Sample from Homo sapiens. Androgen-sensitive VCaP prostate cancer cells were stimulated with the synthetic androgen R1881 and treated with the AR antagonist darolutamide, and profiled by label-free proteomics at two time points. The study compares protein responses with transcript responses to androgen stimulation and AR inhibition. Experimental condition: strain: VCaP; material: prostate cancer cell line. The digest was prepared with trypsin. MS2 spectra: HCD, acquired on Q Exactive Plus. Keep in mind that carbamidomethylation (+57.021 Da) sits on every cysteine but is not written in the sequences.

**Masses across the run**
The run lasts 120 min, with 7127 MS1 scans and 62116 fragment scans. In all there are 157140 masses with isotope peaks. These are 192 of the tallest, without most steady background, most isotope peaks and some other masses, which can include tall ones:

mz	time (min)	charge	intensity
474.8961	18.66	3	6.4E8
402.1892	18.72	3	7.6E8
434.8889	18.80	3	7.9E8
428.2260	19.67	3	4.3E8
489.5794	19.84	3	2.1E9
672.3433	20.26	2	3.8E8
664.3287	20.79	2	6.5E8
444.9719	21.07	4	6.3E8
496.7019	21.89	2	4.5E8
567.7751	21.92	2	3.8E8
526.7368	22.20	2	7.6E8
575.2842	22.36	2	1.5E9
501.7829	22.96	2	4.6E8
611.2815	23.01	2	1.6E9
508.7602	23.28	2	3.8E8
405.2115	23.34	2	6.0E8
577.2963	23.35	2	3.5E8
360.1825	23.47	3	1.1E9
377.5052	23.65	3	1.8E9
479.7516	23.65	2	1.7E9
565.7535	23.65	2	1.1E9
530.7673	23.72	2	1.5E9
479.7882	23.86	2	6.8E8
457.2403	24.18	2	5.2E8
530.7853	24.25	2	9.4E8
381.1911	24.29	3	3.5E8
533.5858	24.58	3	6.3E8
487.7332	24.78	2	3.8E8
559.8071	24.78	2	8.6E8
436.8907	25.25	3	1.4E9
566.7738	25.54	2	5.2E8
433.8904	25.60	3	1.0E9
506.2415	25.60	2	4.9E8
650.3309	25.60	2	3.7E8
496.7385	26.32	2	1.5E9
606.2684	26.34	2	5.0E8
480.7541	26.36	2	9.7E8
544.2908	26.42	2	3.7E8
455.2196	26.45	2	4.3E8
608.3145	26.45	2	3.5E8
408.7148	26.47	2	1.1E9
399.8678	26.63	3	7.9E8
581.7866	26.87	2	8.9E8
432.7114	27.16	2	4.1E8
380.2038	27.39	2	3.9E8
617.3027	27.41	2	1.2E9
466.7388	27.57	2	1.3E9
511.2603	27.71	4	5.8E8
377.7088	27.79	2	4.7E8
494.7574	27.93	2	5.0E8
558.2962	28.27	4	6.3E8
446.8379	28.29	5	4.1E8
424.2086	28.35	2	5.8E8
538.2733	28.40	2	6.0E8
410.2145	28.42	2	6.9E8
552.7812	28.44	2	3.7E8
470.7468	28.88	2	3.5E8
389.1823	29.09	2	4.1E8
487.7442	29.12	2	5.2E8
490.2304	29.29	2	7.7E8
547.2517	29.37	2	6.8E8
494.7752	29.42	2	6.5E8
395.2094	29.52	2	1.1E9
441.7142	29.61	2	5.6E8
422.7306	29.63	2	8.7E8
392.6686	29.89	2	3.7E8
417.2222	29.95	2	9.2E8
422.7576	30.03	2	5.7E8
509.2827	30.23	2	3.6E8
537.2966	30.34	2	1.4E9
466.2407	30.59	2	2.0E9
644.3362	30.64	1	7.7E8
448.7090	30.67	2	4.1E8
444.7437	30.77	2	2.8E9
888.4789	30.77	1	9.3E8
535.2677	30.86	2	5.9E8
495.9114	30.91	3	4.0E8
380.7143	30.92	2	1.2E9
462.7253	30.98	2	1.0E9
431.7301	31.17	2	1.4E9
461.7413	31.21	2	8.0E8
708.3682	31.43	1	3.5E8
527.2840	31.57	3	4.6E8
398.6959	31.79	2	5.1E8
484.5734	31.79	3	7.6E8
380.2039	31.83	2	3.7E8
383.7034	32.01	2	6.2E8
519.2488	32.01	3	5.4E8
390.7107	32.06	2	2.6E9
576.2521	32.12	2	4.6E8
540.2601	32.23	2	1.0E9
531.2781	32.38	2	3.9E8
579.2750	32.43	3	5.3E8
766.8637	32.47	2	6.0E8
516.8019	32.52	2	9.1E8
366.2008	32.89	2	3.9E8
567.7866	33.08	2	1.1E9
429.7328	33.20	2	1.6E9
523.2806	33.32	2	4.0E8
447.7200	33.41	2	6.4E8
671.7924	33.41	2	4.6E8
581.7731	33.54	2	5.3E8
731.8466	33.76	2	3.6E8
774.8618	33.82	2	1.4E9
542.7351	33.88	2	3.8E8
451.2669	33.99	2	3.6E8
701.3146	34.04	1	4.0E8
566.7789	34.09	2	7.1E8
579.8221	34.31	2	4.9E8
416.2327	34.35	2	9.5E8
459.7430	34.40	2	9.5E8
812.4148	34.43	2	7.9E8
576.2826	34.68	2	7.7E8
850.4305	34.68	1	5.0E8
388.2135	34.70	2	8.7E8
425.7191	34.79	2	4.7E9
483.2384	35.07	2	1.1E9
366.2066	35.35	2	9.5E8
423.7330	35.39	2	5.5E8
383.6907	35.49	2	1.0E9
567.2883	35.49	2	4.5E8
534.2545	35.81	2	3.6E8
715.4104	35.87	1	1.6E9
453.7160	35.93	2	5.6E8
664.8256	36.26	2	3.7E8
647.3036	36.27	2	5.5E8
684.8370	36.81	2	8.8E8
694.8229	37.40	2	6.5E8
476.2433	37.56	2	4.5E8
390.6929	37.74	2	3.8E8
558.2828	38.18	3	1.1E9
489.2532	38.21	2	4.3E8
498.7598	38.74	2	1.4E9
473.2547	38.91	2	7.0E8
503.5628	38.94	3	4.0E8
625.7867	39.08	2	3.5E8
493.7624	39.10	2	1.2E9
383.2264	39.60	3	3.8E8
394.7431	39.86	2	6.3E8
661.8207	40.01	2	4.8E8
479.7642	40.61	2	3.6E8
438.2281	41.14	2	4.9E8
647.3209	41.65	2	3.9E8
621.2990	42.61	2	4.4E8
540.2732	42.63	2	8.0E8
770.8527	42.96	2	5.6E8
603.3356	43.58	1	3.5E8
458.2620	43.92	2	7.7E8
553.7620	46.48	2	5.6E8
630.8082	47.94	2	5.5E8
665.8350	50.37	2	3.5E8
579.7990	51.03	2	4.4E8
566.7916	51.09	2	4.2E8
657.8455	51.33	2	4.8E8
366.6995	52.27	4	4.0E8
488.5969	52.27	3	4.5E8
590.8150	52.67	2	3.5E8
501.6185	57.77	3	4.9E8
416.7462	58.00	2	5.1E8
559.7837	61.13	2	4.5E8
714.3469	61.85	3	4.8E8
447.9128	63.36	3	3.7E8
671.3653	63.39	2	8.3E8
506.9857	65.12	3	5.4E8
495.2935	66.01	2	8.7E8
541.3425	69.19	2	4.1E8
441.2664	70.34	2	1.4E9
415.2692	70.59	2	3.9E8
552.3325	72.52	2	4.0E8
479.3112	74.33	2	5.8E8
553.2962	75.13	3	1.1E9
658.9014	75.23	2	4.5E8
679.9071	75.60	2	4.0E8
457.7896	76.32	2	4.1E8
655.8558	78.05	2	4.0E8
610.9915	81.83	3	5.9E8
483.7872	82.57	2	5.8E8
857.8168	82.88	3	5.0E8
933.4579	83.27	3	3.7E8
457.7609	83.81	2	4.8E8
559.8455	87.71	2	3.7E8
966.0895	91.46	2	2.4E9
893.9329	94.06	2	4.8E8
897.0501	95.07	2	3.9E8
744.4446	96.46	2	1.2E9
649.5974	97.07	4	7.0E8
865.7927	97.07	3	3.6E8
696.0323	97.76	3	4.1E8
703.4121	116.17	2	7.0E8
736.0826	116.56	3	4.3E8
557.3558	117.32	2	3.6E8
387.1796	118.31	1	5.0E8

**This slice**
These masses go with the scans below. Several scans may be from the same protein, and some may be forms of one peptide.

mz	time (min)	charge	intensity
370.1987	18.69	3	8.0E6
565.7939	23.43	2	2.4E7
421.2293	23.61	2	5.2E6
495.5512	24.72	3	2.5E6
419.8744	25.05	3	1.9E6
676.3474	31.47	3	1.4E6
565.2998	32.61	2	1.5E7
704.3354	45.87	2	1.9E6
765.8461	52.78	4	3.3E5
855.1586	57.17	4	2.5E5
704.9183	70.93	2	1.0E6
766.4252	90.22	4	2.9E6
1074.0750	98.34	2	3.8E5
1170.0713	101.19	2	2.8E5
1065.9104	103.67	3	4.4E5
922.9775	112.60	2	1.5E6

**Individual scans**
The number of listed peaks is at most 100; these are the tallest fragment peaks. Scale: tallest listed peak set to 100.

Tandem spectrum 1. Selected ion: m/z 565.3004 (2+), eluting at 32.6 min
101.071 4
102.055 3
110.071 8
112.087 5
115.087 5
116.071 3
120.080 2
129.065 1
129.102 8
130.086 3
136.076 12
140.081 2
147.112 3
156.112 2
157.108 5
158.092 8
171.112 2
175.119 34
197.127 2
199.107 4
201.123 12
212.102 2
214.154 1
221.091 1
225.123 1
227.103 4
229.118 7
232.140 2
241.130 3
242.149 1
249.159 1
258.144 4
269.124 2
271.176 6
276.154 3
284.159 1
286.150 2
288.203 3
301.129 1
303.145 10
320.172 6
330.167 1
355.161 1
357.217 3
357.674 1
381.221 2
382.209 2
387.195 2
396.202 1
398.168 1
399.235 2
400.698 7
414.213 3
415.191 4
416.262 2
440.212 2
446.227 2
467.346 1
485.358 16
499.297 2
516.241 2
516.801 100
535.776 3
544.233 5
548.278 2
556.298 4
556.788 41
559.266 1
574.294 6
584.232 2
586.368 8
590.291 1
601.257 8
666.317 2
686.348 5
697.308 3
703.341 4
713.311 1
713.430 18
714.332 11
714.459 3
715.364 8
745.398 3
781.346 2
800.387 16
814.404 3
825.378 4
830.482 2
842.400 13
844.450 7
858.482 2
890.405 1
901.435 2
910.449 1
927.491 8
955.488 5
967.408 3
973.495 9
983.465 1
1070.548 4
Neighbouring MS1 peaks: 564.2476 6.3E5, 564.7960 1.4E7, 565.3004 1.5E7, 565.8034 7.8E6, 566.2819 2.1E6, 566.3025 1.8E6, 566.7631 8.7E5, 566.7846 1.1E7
What each peak is:
y1+	175.119
y2+	288.203
y3+	416.262
y5+	586.368
y7+	844.450
y8+	973.495
b2+	286.150
b3+	415.191
b4+	544.233
b5+	601.257
b5++	301.129
b6++	357.674
b7+	842.400
b8+	955.488
y1-H2O+	157.108
y1-NH3+	158.092
y2-NH3+	271.176
y3-NH3+	399.235
y7-NH3++	414.213
b2-NH3+	269.124
b3-NH3+	398.168
b5-NH3+	584.232
b6-NH3+	697.308
b7-NH3+	825.378
a3+	387.195
a4+	516.241
a7+	814.404
a8+	927.491
prec-H2O++	556.298
prec-NH3++	556.788
immonium Q	101.071
immonium E	102.055
immonium R-NH3	112.087
Interpretation: REEEGLQLR, 50%; or REEEGIQLR, 50%
These differ only by I and L, which have the same mass.
From: Importin subunit alpha-5 (KPNA1, P52294) (or a close relative)
Likely co-fragmented peptide: DLTPEQAAER (2+), giving b2+ 229.118, b3+ 330.167, y5+ 574.294, y6+ 703.341, y7+ 800.387, y8+ 901.435

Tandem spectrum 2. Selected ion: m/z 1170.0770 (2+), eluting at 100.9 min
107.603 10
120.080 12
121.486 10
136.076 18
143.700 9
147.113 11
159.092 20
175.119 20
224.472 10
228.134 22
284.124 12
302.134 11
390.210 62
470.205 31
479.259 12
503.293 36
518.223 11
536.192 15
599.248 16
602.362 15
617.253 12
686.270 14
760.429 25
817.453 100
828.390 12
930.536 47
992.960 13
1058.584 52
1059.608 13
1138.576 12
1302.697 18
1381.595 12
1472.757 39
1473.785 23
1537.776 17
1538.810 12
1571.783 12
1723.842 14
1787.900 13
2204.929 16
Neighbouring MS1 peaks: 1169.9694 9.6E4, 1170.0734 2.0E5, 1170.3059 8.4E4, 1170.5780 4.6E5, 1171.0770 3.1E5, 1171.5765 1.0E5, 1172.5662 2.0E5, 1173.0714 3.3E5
What each peak is:
y1+	175.119
y4+	390.210
y5+	503.293
y6+	602.362
y8+	760.429
y9+	817.453
y10+	930.536
y11+	1058.584
b3+	302.134
b5+	617.253
b3-H2O+	284.124
b4-H2O+	470.205
b5-H2O+	599.248
b6-H2O+	686.270
internal LGG	228.134
immonium W	159.092
Interpretation: EATWESVSM(ox)MLQLGGTVIGSAR, 95%; or EATWESVSMM(ox)LQLGGTVIGSAR, 5%
Positional isomers that this scan does not fully resolve.
From: ATP-dependent 6-phosphofructokinase, muscle type (PFKM, P08237)

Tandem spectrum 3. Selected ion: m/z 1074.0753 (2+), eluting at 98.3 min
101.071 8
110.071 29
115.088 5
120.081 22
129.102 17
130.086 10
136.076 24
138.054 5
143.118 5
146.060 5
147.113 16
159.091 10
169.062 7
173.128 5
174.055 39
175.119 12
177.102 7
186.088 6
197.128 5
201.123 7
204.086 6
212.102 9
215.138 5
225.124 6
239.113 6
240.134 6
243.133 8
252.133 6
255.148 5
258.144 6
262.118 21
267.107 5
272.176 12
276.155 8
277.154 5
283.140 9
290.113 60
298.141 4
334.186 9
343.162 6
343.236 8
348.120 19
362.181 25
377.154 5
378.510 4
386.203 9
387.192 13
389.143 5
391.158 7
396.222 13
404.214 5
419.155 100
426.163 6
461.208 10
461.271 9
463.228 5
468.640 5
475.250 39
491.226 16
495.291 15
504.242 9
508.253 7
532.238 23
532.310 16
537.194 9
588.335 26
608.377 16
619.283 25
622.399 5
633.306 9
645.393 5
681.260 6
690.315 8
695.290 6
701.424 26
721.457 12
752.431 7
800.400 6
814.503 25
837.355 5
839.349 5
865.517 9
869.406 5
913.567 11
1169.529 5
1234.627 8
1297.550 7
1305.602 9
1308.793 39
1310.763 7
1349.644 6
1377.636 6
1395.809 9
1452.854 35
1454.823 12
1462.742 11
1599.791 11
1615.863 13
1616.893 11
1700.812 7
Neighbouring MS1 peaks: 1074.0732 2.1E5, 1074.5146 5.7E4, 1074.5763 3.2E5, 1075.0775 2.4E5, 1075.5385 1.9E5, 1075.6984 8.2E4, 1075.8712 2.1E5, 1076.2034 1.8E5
What each peak is:
y1+	147.113
y2+	276.155
y3+	404.214
y4+	475.250
y5+	588.335
y6+	701.424
y7+	814.503
y8+	913.567
y12+	1308.793
y13+	1395.809
y14+	1452.854
b2+	290.113
b3+	419.155
b4+	532.238
b7+	839.349
y1-H2O+	129.102
y1-NH3+	130.086
y2-H2O+	258.144
y3-H2O+	386.203
y3-NH3+	387.192
a2+	262.118
a3+	391.158
a4+	504.242
internal NA	186.088
internal PN	212.102
internal EL-CO	215.138
internal EL-H2O	225.124
internal EL	243.133
internal LY	277.154
internal PNA	283.140
internal W(diox)E	348.120
internal PNAL	396.222
internal PNALV	495.291
internal PNALVL	608.377
immonium Q	101.071
immonium Y	136.076
immonium W	159.091
Interpretation: AW(diox)ELYGSPNALVLLIAQEK, 90%
From: Glutathione synthetase (GSS, P48637)

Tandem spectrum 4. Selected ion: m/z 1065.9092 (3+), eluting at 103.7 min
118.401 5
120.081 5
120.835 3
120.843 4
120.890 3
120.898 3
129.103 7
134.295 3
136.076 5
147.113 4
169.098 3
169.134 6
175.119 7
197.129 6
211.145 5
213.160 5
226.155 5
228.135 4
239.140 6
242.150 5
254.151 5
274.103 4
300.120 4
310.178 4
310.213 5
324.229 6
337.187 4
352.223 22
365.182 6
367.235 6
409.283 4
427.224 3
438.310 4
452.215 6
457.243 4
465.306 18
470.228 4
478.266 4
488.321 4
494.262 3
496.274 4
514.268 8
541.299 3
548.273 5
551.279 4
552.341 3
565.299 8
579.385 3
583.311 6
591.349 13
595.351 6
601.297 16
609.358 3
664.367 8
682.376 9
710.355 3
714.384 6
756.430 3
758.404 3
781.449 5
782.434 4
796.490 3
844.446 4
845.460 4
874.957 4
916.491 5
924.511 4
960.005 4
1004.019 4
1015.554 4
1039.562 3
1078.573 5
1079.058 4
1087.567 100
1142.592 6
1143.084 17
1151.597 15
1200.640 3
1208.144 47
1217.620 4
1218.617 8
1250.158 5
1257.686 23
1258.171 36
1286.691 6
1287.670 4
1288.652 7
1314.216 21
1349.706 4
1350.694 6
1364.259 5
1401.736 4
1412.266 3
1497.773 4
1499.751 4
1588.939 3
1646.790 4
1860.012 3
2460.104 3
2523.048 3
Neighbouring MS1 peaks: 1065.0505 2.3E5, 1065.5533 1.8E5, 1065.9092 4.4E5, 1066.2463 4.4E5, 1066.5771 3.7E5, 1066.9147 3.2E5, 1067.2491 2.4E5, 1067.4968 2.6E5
What each peak is:
y1+	175.119
y4+	488.321
y15++	874.957
y17++	960.005
y20++	1087.567
y21++	1151.597
y22++	1208.144
y23++	1257.686
y24++	1314.216
y26++	1412.266
b5+	470.228
b7+	682.376
b8+	781.449
y13-NH3+	1497.773
y20-H2O++	1078.573
y20-NH3++	1079.058
y21-H2O++	1142.592
y21-NH3++	1143.084
b2-H2O+	169.098
b5-H2O+	452.215
b6-H2O+	551.279
b7-H2O+	664.367
internal PV-CO	169.134
internal PV	197.129
internal VL	213.160
internal LQ	242.150
internal GPV	254.151
internal SEG	274.103
internal PVL	310.213
internal GPVL	367.235
internal PVLV	409.283
immonium F	120.081
Interpretation: VSEGPVLVLQPASGLSFPAMEALREEILSR, 90%
From: Sodium-independent sulfate anion transporter (SLC26A11, Q86WA9)

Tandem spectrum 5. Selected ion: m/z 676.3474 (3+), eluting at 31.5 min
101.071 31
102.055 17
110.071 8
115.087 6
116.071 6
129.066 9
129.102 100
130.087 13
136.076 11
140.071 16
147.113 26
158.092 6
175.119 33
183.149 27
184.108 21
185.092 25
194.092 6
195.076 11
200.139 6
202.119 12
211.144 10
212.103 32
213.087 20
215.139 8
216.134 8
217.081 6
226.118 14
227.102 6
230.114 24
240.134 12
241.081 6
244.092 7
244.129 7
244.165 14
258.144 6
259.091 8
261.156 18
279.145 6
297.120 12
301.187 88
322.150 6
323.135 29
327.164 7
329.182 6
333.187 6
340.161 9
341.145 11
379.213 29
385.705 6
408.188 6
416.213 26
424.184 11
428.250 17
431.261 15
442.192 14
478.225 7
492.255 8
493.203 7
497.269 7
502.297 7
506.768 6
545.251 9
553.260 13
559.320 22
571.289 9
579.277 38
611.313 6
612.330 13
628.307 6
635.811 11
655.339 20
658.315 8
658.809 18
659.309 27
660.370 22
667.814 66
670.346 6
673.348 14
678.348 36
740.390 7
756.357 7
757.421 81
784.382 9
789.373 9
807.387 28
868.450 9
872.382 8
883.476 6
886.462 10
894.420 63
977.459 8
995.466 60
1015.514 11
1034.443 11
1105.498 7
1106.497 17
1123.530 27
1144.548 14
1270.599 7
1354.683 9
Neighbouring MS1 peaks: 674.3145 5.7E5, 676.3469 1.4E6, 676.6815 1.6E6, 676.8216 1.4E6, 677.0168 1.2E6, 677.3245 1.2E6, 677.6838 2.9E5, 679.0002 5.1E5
What each peak is:
y1+	147.113
y2+	261.156
y4+	431.261
y4++	216.134
y5+	502.297
y6+	559.320
y7+	660.370
y8+	757.421
y8++	379.213
y9+	886.462
y10+	1015.514
y11+	1144.548
y13+	1354.683
b2+	200.139
b3+	329.182
b4+	416.213
b6+	673.348
b7++	385.705
b9++	506.768
b10++	571.289
b11++	635.811
y1-H2O+	129.102
y1-NH3+	130.087
y2-NH3+	244.129
y8-NH3+	740.390
y9-H2O+	868.450
b6-H2O+	655.339
a3+	301.187
prec-H2O+++	670.346
internal TGA-H2O	212.103
internal TGA	230.114
internal PTGA	327.164
internal PTGAGL	497.269
immonium E	102.055
Interpretation: KAESKEPIEEEPTGAGLNK, 99%
From: Splicing regulator SDE2 (SDE2, Q6IQ49)

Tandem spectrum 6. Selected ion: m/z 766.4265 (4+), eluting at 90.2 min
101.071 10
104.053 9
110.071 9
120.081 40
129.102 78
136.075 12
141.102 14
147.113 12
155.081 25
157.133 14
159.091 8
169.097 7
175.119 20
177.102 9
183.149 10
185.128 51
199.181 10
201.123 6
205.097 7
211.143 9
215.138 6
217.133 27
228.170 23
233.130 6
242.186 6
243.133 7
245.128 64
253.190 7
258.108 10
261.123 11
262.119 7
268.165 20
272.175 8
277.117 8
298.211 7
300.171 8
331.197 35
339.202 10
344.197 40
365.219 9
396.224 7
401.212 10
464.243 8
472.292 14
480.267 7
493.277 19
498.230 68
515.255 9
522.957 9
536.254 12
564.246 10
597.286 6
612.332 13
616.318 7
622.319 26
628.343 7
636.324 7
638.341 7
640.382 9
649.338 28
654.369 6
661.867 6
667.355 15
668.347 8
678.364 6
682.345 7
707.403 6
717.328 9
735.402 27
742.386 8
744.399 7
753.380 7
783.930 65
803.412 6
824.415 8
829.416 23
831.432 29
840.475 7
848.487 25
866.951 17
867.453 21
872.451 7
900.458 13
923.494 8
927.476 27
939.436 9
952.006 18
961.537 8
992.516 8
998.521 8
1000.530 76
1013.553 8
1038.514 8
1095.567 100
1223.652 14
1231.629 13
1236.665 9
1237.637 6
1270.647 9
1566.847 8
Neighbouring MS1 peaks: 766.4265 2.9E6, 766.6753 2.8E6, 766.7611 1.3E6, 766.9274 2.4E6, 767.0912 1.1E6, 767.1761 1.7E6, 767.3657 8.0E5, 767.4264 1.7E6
What each peak is:
y1+	147.113
y3+	331.197
y8+	927.476
y8++	464.243
y9+	998.521
y10+	1095.567
y11+	1223.652
y11++	612.332
y12++	661.867
y13++	735.402
y14+	1566.847
y14++	783.930
y14+++	522.957
y15++	840.475
y17++	961.537
b2+	242.186
b5+	649.338
b8+	900.458
b9+	1013.553
b11+	1270.647
y1-H2O+	129.102
internal PGL	268.165
internal PFV	344.197
internal PPGL	365.219
internal PGLQ	396.224
internal PFVK	472.292
internal PPGLQ	493.277
internal KEFM	536.254
internal PIEQE	597.286
internal PPGLQE	622.319
internal PFVKPA	640.382
immonium Q	101.071
immonium M	104.053
immonium F	120.081
Interpretation: LKEFMPPGLQELIPFVKPAPIEQEPSK, 99%
From: Serine--tRNA ligase, cytoplasmic (SARS1, P49591)

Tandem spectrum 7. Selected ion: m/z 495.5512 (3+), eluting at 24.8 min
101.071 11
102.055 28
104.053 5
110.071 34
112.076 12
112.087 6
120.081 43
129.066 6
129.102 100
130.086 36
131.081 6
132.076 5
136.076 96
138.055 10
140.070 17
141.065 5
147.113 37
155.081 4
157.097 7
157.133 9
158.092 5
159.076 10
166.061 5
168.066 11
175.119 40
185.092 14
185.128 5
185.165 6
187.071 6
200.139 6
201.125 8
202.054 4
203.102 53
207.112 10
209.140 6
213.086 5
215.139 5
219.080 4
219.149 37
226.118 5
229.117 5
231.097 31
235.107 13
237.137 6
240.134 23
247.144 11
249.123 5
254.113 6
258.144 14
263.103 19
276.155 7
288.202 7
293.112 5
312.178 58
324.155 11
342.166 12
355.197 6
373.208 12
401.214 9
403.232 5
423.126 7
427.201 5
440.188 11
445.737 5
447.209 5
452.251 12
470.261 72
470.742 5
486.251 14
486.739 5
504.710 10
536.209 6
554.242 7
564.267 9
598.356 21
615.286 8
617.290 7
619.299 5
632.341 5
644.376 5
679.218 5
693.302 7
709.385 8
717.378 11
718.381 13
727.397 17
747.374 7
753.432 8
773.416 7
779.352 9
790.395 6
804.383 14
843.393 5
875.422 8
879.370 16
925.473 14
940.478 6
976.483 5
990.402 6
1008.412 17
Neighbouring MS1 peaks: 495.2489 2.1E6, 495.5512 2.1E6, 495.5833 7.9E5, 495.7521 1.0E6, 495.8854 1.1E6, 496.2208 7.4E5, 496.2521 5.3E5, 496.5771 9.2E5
What each peak is:
y1+	175.119
y2+	312.178
y3+	427.201
y4+	564.267
y5+	693.302
y7+	879.370
y7++	440.188
y8+	1008.412
y8++	504.710
y9++	554.242
b2+	231.097
y1-NH3+	158.092
y8-H2O+	990.402
b2-H2O+	213.086
a2+	203.102
immonium E	102.055
immonium H	110.071
immonium R-NH3	112.087
immonium F	120.081
Interpretation: TEFVEGEEHDHR, 99%
From: Kinesin-like protein KIF14 (KIF14, Q15058)

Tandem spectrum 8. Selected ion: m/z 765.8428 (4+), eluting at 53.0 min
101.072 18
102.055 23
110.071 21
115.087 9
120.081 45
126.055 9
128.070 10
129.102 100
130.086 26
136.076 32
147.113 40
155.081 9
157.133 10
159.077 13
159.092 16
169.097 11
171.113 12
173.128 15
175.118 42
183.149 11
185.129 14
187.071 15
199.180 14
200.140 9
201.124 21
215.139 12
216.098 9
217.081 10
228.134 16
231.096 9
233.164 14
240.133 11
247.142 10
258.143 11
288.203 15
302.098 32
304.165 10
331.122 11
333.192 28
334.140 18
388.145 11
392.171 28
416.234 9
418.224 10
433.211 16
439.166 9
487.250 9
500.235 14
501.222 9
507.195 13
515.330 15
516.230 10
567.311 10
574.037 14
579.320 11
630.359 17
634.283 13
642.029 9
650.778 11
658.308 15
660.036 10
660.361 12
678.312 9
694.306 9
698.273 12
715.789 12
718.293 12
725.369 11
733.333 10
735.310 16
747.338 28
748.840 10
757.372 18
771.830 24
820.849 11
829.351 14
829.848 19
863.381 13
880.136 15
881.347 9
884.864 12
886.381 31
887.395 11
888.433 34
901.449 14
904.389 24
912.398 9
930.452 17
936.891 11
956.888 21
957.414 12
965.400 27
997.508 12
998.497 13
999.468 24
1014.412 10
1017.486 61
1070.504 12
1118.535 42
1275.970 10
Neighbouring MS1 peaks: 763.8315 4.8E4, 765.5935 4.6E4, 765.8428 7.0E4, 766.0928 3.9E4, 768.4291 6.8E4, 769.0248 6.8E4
What each peak is:
y1+	175.118
y3+	392.171
y4+	507.195
y6+	735.310
y7+	863.381
y11++	650.778
y13++	771.830
y14++	829.351
y16++	936.891
y17++	965.400
b6+	718.293
b8+	904.389
b9+	1017.486
y14-NH3++	820.849
y15-NH3++	884.864
y17-NH3++	956.888
b8-H2O+	886.381
b9-H2O+	999.468
b9-H2O++	500.235
internal LGS-H2O	240.133
internal LGS	258.143
internal EDG	302.098
internal SQD	331.122
internal GSQD	388.145
immonium Q	101.072
immonium E	102.055
immonium H	110.071
y14++ 13C	829.848
Interpretation: KDSEEEVSLLGSQDIEEGNHQVEDGCR picked at isotope +1, 99%
From: V-type proton ATPase 116 kDa subunit a 2 (ATP6V0A2, Q9Y487)

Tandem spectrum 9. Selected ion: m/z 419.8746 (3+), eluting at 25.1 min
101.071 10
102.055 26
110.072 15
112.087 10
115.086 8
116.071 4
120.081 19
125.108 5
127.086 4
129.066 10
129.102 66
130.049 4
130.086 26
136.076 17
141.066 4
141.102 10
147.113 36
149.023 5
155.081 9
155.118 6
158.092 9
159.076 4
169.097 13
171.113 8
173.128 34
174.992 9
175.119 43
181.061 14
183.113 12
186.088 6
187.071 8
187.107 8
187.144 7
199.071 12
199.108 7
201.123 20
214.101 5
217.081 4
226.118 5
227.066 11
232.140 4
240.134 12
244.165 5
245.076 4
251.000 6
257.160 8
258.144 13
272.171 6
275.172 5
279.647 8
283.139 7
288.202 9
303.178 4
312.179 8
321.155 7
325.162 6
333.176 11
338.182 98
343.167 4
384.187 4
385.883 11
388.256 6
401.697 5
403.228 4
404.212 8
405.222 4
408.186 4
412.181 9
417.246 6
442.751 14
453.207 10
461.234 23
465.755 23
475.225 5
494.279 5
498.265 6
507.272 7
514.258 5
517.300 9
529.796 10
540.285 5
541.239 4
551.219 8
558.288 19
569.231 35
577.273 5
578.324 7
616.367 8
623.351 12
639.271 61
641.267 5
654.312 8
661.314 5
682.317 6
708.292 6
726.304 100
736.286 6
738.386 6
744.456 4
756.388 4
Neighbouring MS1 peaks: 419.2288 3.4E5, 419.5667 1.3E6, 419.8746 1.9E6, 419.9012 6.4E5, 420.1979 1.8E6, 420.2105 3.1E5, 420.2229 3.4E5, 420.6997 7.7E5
What each peak is:
y1+	147.113
y3+	333.176
y4+	404.212
y5+	461.234
y6+	558.288
y6++	279.647
y9++	442.751
y10++	507.272
b2+	245.076
y1-H2O+	129.102
y1-NH3+	130.086
y2-H2O+	258.144
y10-H2O++	498.265
b2-H2O+	227.066
b5-H2O+	569.231
b6-H2O+	682.317
a1+	102.055
a2+	217.081
internal GAG	186.088
internal PGA	226.118
internal PGAG	283.139
internal PGAGE	412.181
immonium R-NH3	112.087
Interpretation: EDEGRLPGAGEK, 99%
From: CTD small phosphatase-like protein (CTDSPL, O15194)

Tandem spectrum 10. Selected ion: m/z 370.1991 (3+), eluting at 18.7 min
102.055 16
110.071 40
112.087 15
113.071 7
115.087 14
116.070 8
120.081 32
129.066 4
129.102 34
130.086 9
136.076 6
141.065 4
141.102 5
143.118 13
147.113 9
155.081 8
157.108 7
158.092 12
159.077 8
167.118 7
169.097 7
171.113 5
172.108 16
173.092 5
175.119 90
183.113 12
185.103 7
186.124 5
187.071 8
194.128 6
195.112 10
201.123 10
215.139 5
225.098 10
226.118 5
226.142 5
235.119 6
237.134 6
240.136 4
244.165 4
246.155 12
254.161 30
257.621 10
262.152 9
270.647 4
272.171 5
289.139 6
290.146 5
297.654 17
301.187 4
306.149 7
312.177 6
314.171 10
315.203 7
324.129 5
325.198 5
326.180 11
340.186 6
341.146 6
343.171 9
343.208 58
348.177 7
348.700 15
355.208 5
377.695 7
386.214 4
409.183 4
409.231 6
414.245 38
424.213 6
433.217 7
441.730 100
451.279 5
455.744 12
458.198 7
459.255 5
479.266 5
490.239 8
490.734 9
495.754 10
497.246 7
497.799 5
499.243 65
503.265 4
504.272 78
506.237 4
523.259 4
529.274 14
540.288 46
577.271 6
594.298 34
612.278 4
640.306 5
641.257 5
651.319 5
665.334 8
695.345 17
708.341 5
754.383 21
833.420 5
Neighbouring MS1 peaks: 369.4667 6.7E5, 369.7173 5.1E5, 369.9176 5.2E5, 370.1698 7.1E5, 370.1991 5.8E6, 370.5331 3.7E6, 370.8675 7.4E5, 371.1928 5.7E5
What each peak is:
y1+	175.119
y2+	246.155
y3+	343.208
y3++	172.108
y4+	414.245
y5+	529.274
y7+	754.383
y7++	377.695
y8++	455.744
y9++	504.272
b3+	355.208
b6+	695.345
b6++	348.177
y1-H2O+	157.108
y1-NH3+	158.092
y3-H2O+	325.198
y3-NH3+	326.180
y6-NH3+	640.306
y9-NH3++	495.754
a2+	171.113
internal PQD	341.146
internal RPQD	497.246
internal PRPQD	594.298
internal PRPQDA	665.334
immonium R-NH3	112.087
Interpretation: TPRPQDAPAR, 99%
From: Cordon-bleu protein-like 1 (COBLL1, Q53SF7)

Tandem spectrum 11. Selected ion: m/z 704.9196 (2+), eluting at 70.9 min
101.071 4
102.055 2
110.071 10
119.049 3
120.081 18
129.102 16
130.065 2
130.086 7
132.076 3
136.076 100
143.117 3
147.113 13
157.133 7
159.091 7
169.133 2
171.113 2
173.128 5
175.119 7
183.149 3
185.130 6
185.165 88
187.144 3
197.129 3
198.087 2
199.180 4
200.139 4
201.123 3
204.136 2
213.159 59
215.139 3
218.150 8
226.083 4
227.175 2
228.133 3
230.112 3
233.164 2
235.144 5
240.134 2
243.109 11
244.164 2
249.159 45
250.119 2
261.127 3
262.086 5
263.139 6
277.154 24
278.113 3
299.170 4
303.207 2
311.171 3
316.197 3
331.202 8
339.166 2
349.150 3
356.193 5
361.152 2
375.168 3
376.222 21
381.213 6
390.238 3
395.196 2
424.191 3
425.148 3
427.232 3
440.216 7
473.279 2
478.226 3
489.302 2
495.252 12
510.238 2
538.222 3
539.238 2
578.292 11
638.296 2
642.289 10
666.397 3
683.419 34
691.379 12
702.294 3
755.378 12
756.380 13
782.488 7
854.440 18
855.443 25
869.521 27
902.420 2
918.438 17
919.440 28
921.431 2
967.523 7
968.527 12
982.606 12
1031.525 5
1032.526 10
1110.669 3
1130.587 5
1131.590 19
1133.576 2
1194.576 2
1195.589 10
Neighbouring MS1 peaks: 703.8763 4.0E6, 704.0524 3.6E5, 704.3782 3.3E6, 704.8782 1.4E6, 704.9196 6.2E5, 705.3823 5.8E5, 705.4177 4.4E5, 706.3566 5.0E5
What each peak is:
y1+	175.119
y4+	473.279
y6+	683.419
y7+	782.488
y8+	869.521
y9+	982.606
y10+	1110.669
b2+	185.130
b3+	299.170
b4+	427.232
y6-NH3+	666.397
a2+	157.133
immonium Q	101.071
Interpretation: ALNQLSVPLGQLR, 90%
From: Conserved oligomeric Golgi complex subunit 2 (COG2, Q14746)

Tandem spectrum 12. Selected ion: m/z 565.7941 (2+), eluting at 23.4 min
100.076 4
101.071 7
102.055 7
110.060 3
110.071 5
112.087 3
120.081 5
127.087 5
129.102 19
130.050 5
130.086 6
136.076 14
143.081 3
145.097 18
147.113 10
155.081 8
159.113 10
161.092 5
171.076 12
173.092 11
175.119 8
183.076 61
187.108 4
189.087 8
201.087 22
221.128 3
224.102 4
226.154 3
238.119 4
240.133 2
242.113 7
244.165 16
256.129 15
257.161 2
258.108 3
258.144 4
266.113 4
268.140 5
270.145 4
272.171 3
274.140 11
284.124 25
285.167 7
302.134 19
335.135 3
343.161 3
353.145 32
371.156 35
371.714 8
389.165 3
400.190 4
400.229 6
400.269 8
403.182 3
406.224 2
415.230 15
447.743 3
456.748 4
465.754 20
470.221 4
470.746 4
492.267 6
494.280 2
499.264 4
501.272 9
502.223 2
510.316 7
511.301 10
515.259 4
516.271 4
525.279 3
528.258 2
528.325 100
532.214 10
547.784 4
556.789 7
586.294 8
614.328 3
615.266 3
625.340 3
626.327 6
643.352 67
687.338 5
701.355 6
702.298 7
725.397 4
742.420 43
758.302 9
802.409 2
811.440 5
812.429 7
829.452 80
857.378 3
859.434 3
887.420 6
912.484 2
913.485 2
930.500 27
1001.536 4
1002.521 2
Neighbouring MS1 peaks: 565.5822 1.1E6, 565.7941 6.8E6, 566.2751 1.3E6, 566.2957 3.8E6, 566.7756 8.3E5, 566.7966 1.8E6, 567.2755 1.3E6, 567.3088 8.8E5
What each peak is:
y1+	147.113
y2+	244.165
y3+	400.269
y4+	528.325
y5+	643.352
y6+	742.420
y6++	371.714
y7+	829.452
y7++	415.230
y8+	930.500
y8++	465.754
y9+	1001.536
y9++	501.272
b1+	130.050
b2+	201.087
b3+	302.134
b4+	389.165
b8+	887.420
y1-H2O+	129.102
y1-NH3+	130.086
y2-H2O+	226.154
y4-H2O+	510.316
y4-NH3+	511.301
y5-H2O+	625.340
y5-NH3+	626.327
y6-NH3+	725.397
y7-H2O+	811.440
y7-NH3+	812.429
y7-H2O++	406.224
y8-H2O+	912.484
y8-H2O++	456.748
y9-H2O++	492.267
b2-H2O+	183.076
b3-H2O+	284.124
b4-H2O+	371.156
b5-H2O+	470.221
a1+	102.055
a2+	173.092
a3+	274.140
prec-H2O++	556.789
internal SV-CO	159.113
internal TS-CO	161.092
internal TS-H2O	171.076
internal SV	187.108
internal TS	189.087
internal QR	285.167
internal VDQ	343.161
internal TSVD	403.182
internal VDQR	499.264
immonium Q	101.071
immonium R-NH3	112.087
y8-H2O+ 13C	913.485
Interpretation: (ac)-SATSVDQRPK, 99%
From: YTH domain-containing family protein 3 (YTHDF3, Q7Z739)

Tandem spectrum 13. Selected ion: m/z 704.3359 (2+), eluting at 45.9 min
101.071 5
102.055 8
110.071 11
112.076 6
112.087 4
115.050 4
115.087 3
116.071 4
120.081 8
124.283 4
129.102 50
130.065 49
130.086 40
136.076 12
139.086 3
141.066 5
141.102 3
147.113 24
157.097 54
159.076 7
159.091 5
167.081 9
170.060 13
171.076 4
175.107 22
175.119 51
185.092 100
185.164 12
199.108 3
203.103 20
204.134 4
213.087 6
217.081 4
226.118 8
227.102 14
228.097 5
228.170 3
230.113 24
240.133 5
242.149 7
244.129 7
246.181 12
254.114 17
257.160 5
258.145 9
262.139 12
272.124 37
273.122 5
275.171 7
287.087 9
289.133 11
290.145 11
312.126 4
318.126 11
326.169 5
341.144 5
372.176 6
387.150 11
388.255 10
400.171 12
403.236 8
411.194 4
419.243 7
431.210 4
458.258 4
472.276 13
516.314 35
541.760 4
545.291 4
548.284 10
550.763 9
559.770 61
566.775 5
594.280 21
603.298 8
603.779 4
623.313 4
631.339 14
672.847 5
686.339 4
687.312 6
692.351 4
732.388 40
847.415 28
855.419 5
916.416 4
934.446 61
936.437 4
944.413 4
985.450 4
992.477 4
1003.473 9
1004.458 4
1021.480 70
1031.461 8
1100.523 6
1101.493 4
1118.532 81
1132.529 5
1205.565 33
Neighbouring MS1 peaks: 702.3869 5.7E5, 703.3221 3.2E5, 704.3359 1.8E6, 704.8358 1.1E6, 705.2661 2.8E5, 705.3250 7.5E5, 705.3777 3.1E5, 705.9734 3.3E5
What each peak is:
y1+	175.119
y2+	290.145
y4+	516.314
y5+	631.339
y6+	732.388
y7+	847.415
y8+	934.446
y9+	1021.480
y10++	559.770
y11+	1205.565
b2+	203.103
b11+	1118.532
y2-NH3+	273.122
y9-H2O+	1003.473
y9-NH3+	1004.458
y10-H2O++	550.763
y11-H2O++	594.280
b2-H2O+	185.092
b3-H2O+	272.124
a2+	175.107
a3+	262.139
internal DT	217.081
internal PSSD	387.150
immonium R-NH3	112.087
Interpretation: TTSPSSDTDLLDR, 99%
From: PHD finger protein 12 (PHF12, Q96QT6)

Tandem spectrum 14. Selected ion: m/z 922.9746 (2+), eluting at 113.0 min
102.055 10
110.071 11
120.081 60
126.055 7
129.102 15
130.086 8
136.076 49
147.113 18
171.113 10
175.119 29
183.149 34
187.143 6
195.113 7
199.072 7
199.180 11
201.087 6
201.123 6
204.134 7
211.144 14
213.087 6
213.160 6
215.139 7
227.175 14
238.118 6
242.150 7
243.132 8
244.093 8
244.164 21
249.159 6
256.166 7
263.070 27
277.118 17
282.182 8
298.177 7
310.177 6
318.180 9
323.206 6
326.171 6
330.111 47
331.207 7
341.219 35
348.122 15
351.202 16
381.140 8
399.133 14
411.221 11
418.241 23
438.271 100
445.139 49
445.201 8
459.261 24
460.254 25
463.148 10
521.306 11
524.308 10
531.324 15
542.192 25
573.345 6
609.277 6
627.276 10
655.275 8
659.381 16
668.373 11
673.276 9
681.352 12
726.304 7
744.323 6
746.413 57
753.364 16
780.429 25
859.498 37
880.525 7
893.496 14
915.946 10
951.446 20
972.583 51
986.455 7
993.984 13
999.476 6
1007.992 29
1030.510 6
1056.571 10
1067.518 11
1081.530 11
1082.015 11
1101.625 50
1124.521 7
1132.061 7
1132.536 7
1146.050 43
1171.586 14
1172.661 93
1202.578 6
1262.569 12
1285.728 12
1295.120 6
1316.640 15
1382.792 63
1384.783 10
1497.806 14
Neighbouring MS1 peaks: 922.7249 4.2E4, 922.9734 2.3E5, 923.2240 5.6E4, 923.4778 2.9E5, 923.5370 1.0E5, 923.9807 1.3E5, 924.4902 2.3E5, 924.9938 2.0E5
What each peak is:
y1+	175.119
y3+	331.207
y4+	418.241
y5+	531.324
y6+	659.381
y7+	746.413
y8+	859.498
y9+	972.583
y10+	1101.625
y11+	1172.661
y13+	1382.792
y14+	1497.806
b2+	201.087
b3+	348.122
b4+	463.148
b6+	673.276
b7+	744.323
b9+	986.455
b3-H2O+	330.111
b4-H2O+	445.139
b5-H2O+	542.192
b6-H2O+	655.275
b7-H2O+	726.304
b10-H2O+	1081.530
a1+	102.055
internal PIA	282.182
internal DPI	326.171
internal PIAE	411.221
internal PIAEL	524.308
Interpretation: EAM(ox)DPIAELLSQLSGVR, 99%
From: E3 ubiquitin-protein ligase KCMF1 (KCMF1, Q9P0J7)

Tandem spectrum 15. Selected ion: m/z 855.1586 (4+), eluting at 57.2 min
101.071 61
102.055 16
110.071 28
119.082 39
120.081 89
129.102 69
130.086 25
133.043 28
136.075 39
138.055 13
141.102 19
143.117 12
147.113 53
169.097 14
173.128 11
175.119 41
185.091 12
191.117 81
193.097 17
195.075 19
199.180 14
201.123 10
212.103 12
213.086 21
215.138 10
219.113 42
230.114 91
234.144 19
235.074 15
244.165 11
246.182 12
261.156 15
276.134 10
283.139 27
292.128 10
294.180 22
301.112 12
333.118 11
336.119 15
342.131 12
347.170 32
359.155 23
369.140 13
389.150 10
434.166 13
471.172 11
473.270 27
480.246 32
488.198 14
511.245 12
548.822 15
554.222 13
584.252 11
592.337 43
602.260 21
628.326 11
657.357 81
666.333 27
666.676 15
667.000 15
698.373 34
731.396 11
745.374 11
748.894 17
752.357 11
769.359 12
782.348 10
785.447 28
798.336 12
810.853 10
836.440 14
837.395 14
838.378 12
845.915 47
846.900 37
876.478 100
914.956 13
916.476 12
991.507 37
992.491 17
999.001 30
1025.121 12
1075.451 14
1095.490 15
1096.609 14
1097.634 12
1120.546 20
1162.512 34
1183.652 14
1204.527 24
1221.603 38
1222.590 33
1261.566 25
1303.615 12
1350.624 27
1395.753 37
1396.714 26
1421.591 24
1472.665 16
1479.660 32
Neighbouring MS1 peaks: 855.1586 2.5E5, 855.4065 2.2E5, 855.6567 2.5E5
What each peak is:
y1+	147.113
y2+	234.144
y5+	473.270
y7+	657.357
y8+	785.447
y11++	548.822
y12+	1183.652
y12++	592.337
y14+	1395.753
y14++	698.373
y15++	748.894
y17++	914.956
y19++	999.001
y19+++	666.333
y30++++	837.395
b2+	219.113
b3+	347.170
b10+	1162.512
b11+	1261.566
b12+	1421.591
y1-H2O+	129.102
y1-NH3+	130.086
a2+	191.117
internal AAS-H2O	212.103
internal AAS	230.114
internal PAN	283.139
internal EVC	389.150
internal NW(diox)T	434.166
internal PANW(diox)T	602.260
immonium Q	101.071
immonium E	102.055
immonium H	110.071
immonium F	120.081
immonium C(cam)	133.043
immonium Y	136.075
Interpretation: AFQYVETHGEVCPANW(diox)TPDSPTIKPSPAASK, 85%
From: Thioredoxin-dependent peroxide reductase, mitochondrial (PRDX3, P30048)

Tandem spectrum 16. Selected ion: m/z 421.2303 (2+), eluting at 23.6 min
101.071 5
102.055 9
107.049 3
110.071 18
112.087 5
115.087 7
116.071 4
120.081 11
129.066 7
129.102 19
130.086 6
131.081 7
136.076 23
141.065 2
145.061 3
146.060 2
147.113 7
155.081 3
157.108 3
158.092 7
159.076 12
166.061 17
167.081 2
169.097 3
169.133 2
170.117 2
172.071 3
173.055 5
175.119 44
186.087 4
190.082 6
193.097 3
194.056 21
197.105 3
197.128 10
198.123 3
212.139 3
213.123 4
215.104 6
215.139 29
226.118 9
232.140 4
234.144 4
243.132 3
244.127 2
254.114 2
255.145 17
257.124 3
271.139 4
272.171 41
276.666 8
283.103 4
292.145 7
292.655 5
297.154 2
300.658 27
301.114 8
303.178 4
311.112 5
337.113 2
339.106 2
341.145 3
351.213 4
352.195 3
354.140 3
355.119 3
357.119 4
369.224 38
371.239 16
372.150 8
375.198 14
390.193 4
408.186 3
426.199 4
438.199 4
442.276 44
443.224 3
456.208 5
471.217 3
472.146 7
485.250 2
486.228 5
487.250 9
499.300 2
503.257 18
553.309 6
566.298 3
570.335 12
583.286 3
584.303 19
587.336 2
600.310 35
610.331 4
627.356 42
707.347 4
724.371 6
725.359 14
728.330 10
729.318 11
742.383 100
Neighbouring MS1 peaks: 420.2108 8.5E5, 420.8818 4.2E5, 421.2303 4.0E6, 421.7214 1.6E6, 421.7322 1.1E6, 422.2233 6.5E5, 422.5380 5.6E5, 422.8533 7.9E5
What each peak is:
y1+	175.119
y2+	272.171
y3+	371.239
y4+	442.276
y5+	570.335
y6+	627.356
y7+	742.383
b2+	215.104
b5+	471.217
y1-H2O+	157.108
y1-NH3+	158.092
y2-NH3+	255.145
y5-NH3+	553.309
y6-NH3+	610.331
y7-NH3+	725.359
b3-H2O+	254.114
a3+	244.127
a5+	443.224
internal GQA	257.124
internal N(deam)GQ	301.114
internal N(deam)GQA	372.150
immonium Q	101.071
immonium R-NH3	112.087
Interpretation: VN(deam)GQAVPR, 99%
From: mRNA-capping enzyme (RNGTT, O60942)

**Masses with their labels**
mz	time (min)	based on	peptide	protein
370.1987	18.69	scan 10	TPRPQDAPAR	COBLL1
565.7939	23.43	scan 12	(ac)-SATSVDQRPK	YTHDF3
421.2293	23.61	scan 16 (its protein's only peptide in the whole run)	VN(deam)GQAVPR	RNGTT (rests on one peptide)
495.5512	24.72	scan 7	TEFVEGEEHDHR	KIF14
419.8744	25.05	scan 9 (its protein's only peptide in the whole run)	EDEGRLPGAGEK	CTDSPL (rests on one peptide)
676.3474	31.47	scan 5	KAESKEPIEEEPTGAGLNK	SDE2
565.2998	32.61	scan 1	REEEGLQLR (I or L uncertain)	KPNA1 (or a close relative)
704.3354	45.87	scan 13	TTSPSSDTDLLDR	PHF12
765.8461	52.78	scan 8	KDSEEEVSLLGSQDIEEGNHQVEDGCR picked at isotope +1	ATP6V0A2
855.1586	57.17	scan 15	AFQYVETHGEVCPANW(diox)TPDSPTIKPSPAASK	PRDX3
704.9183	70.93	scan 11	ALNQLSVPLGQLR	COG2
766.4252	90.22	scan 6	LKEFMPPGLQELIPFVKPAPIEQEPSK	SARS1
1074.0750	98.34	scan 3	AW(diox)ELYGSPNALVLLIAQEK	GSS
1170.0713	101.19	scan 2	EATWESVSM(ox)MLQLGGTVIGSAR (site uncertain)	PFKM
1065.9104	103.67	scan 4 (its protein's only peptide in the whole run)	VSEGPVLVLQPASGLSFPAMEALREEILSR	SLC26A11 (rests on one peptide)
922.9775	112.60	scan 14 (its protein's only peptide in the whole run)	EAM(ox)DPIAELLSQLSGVR	KCMF1 (rests on one peptide)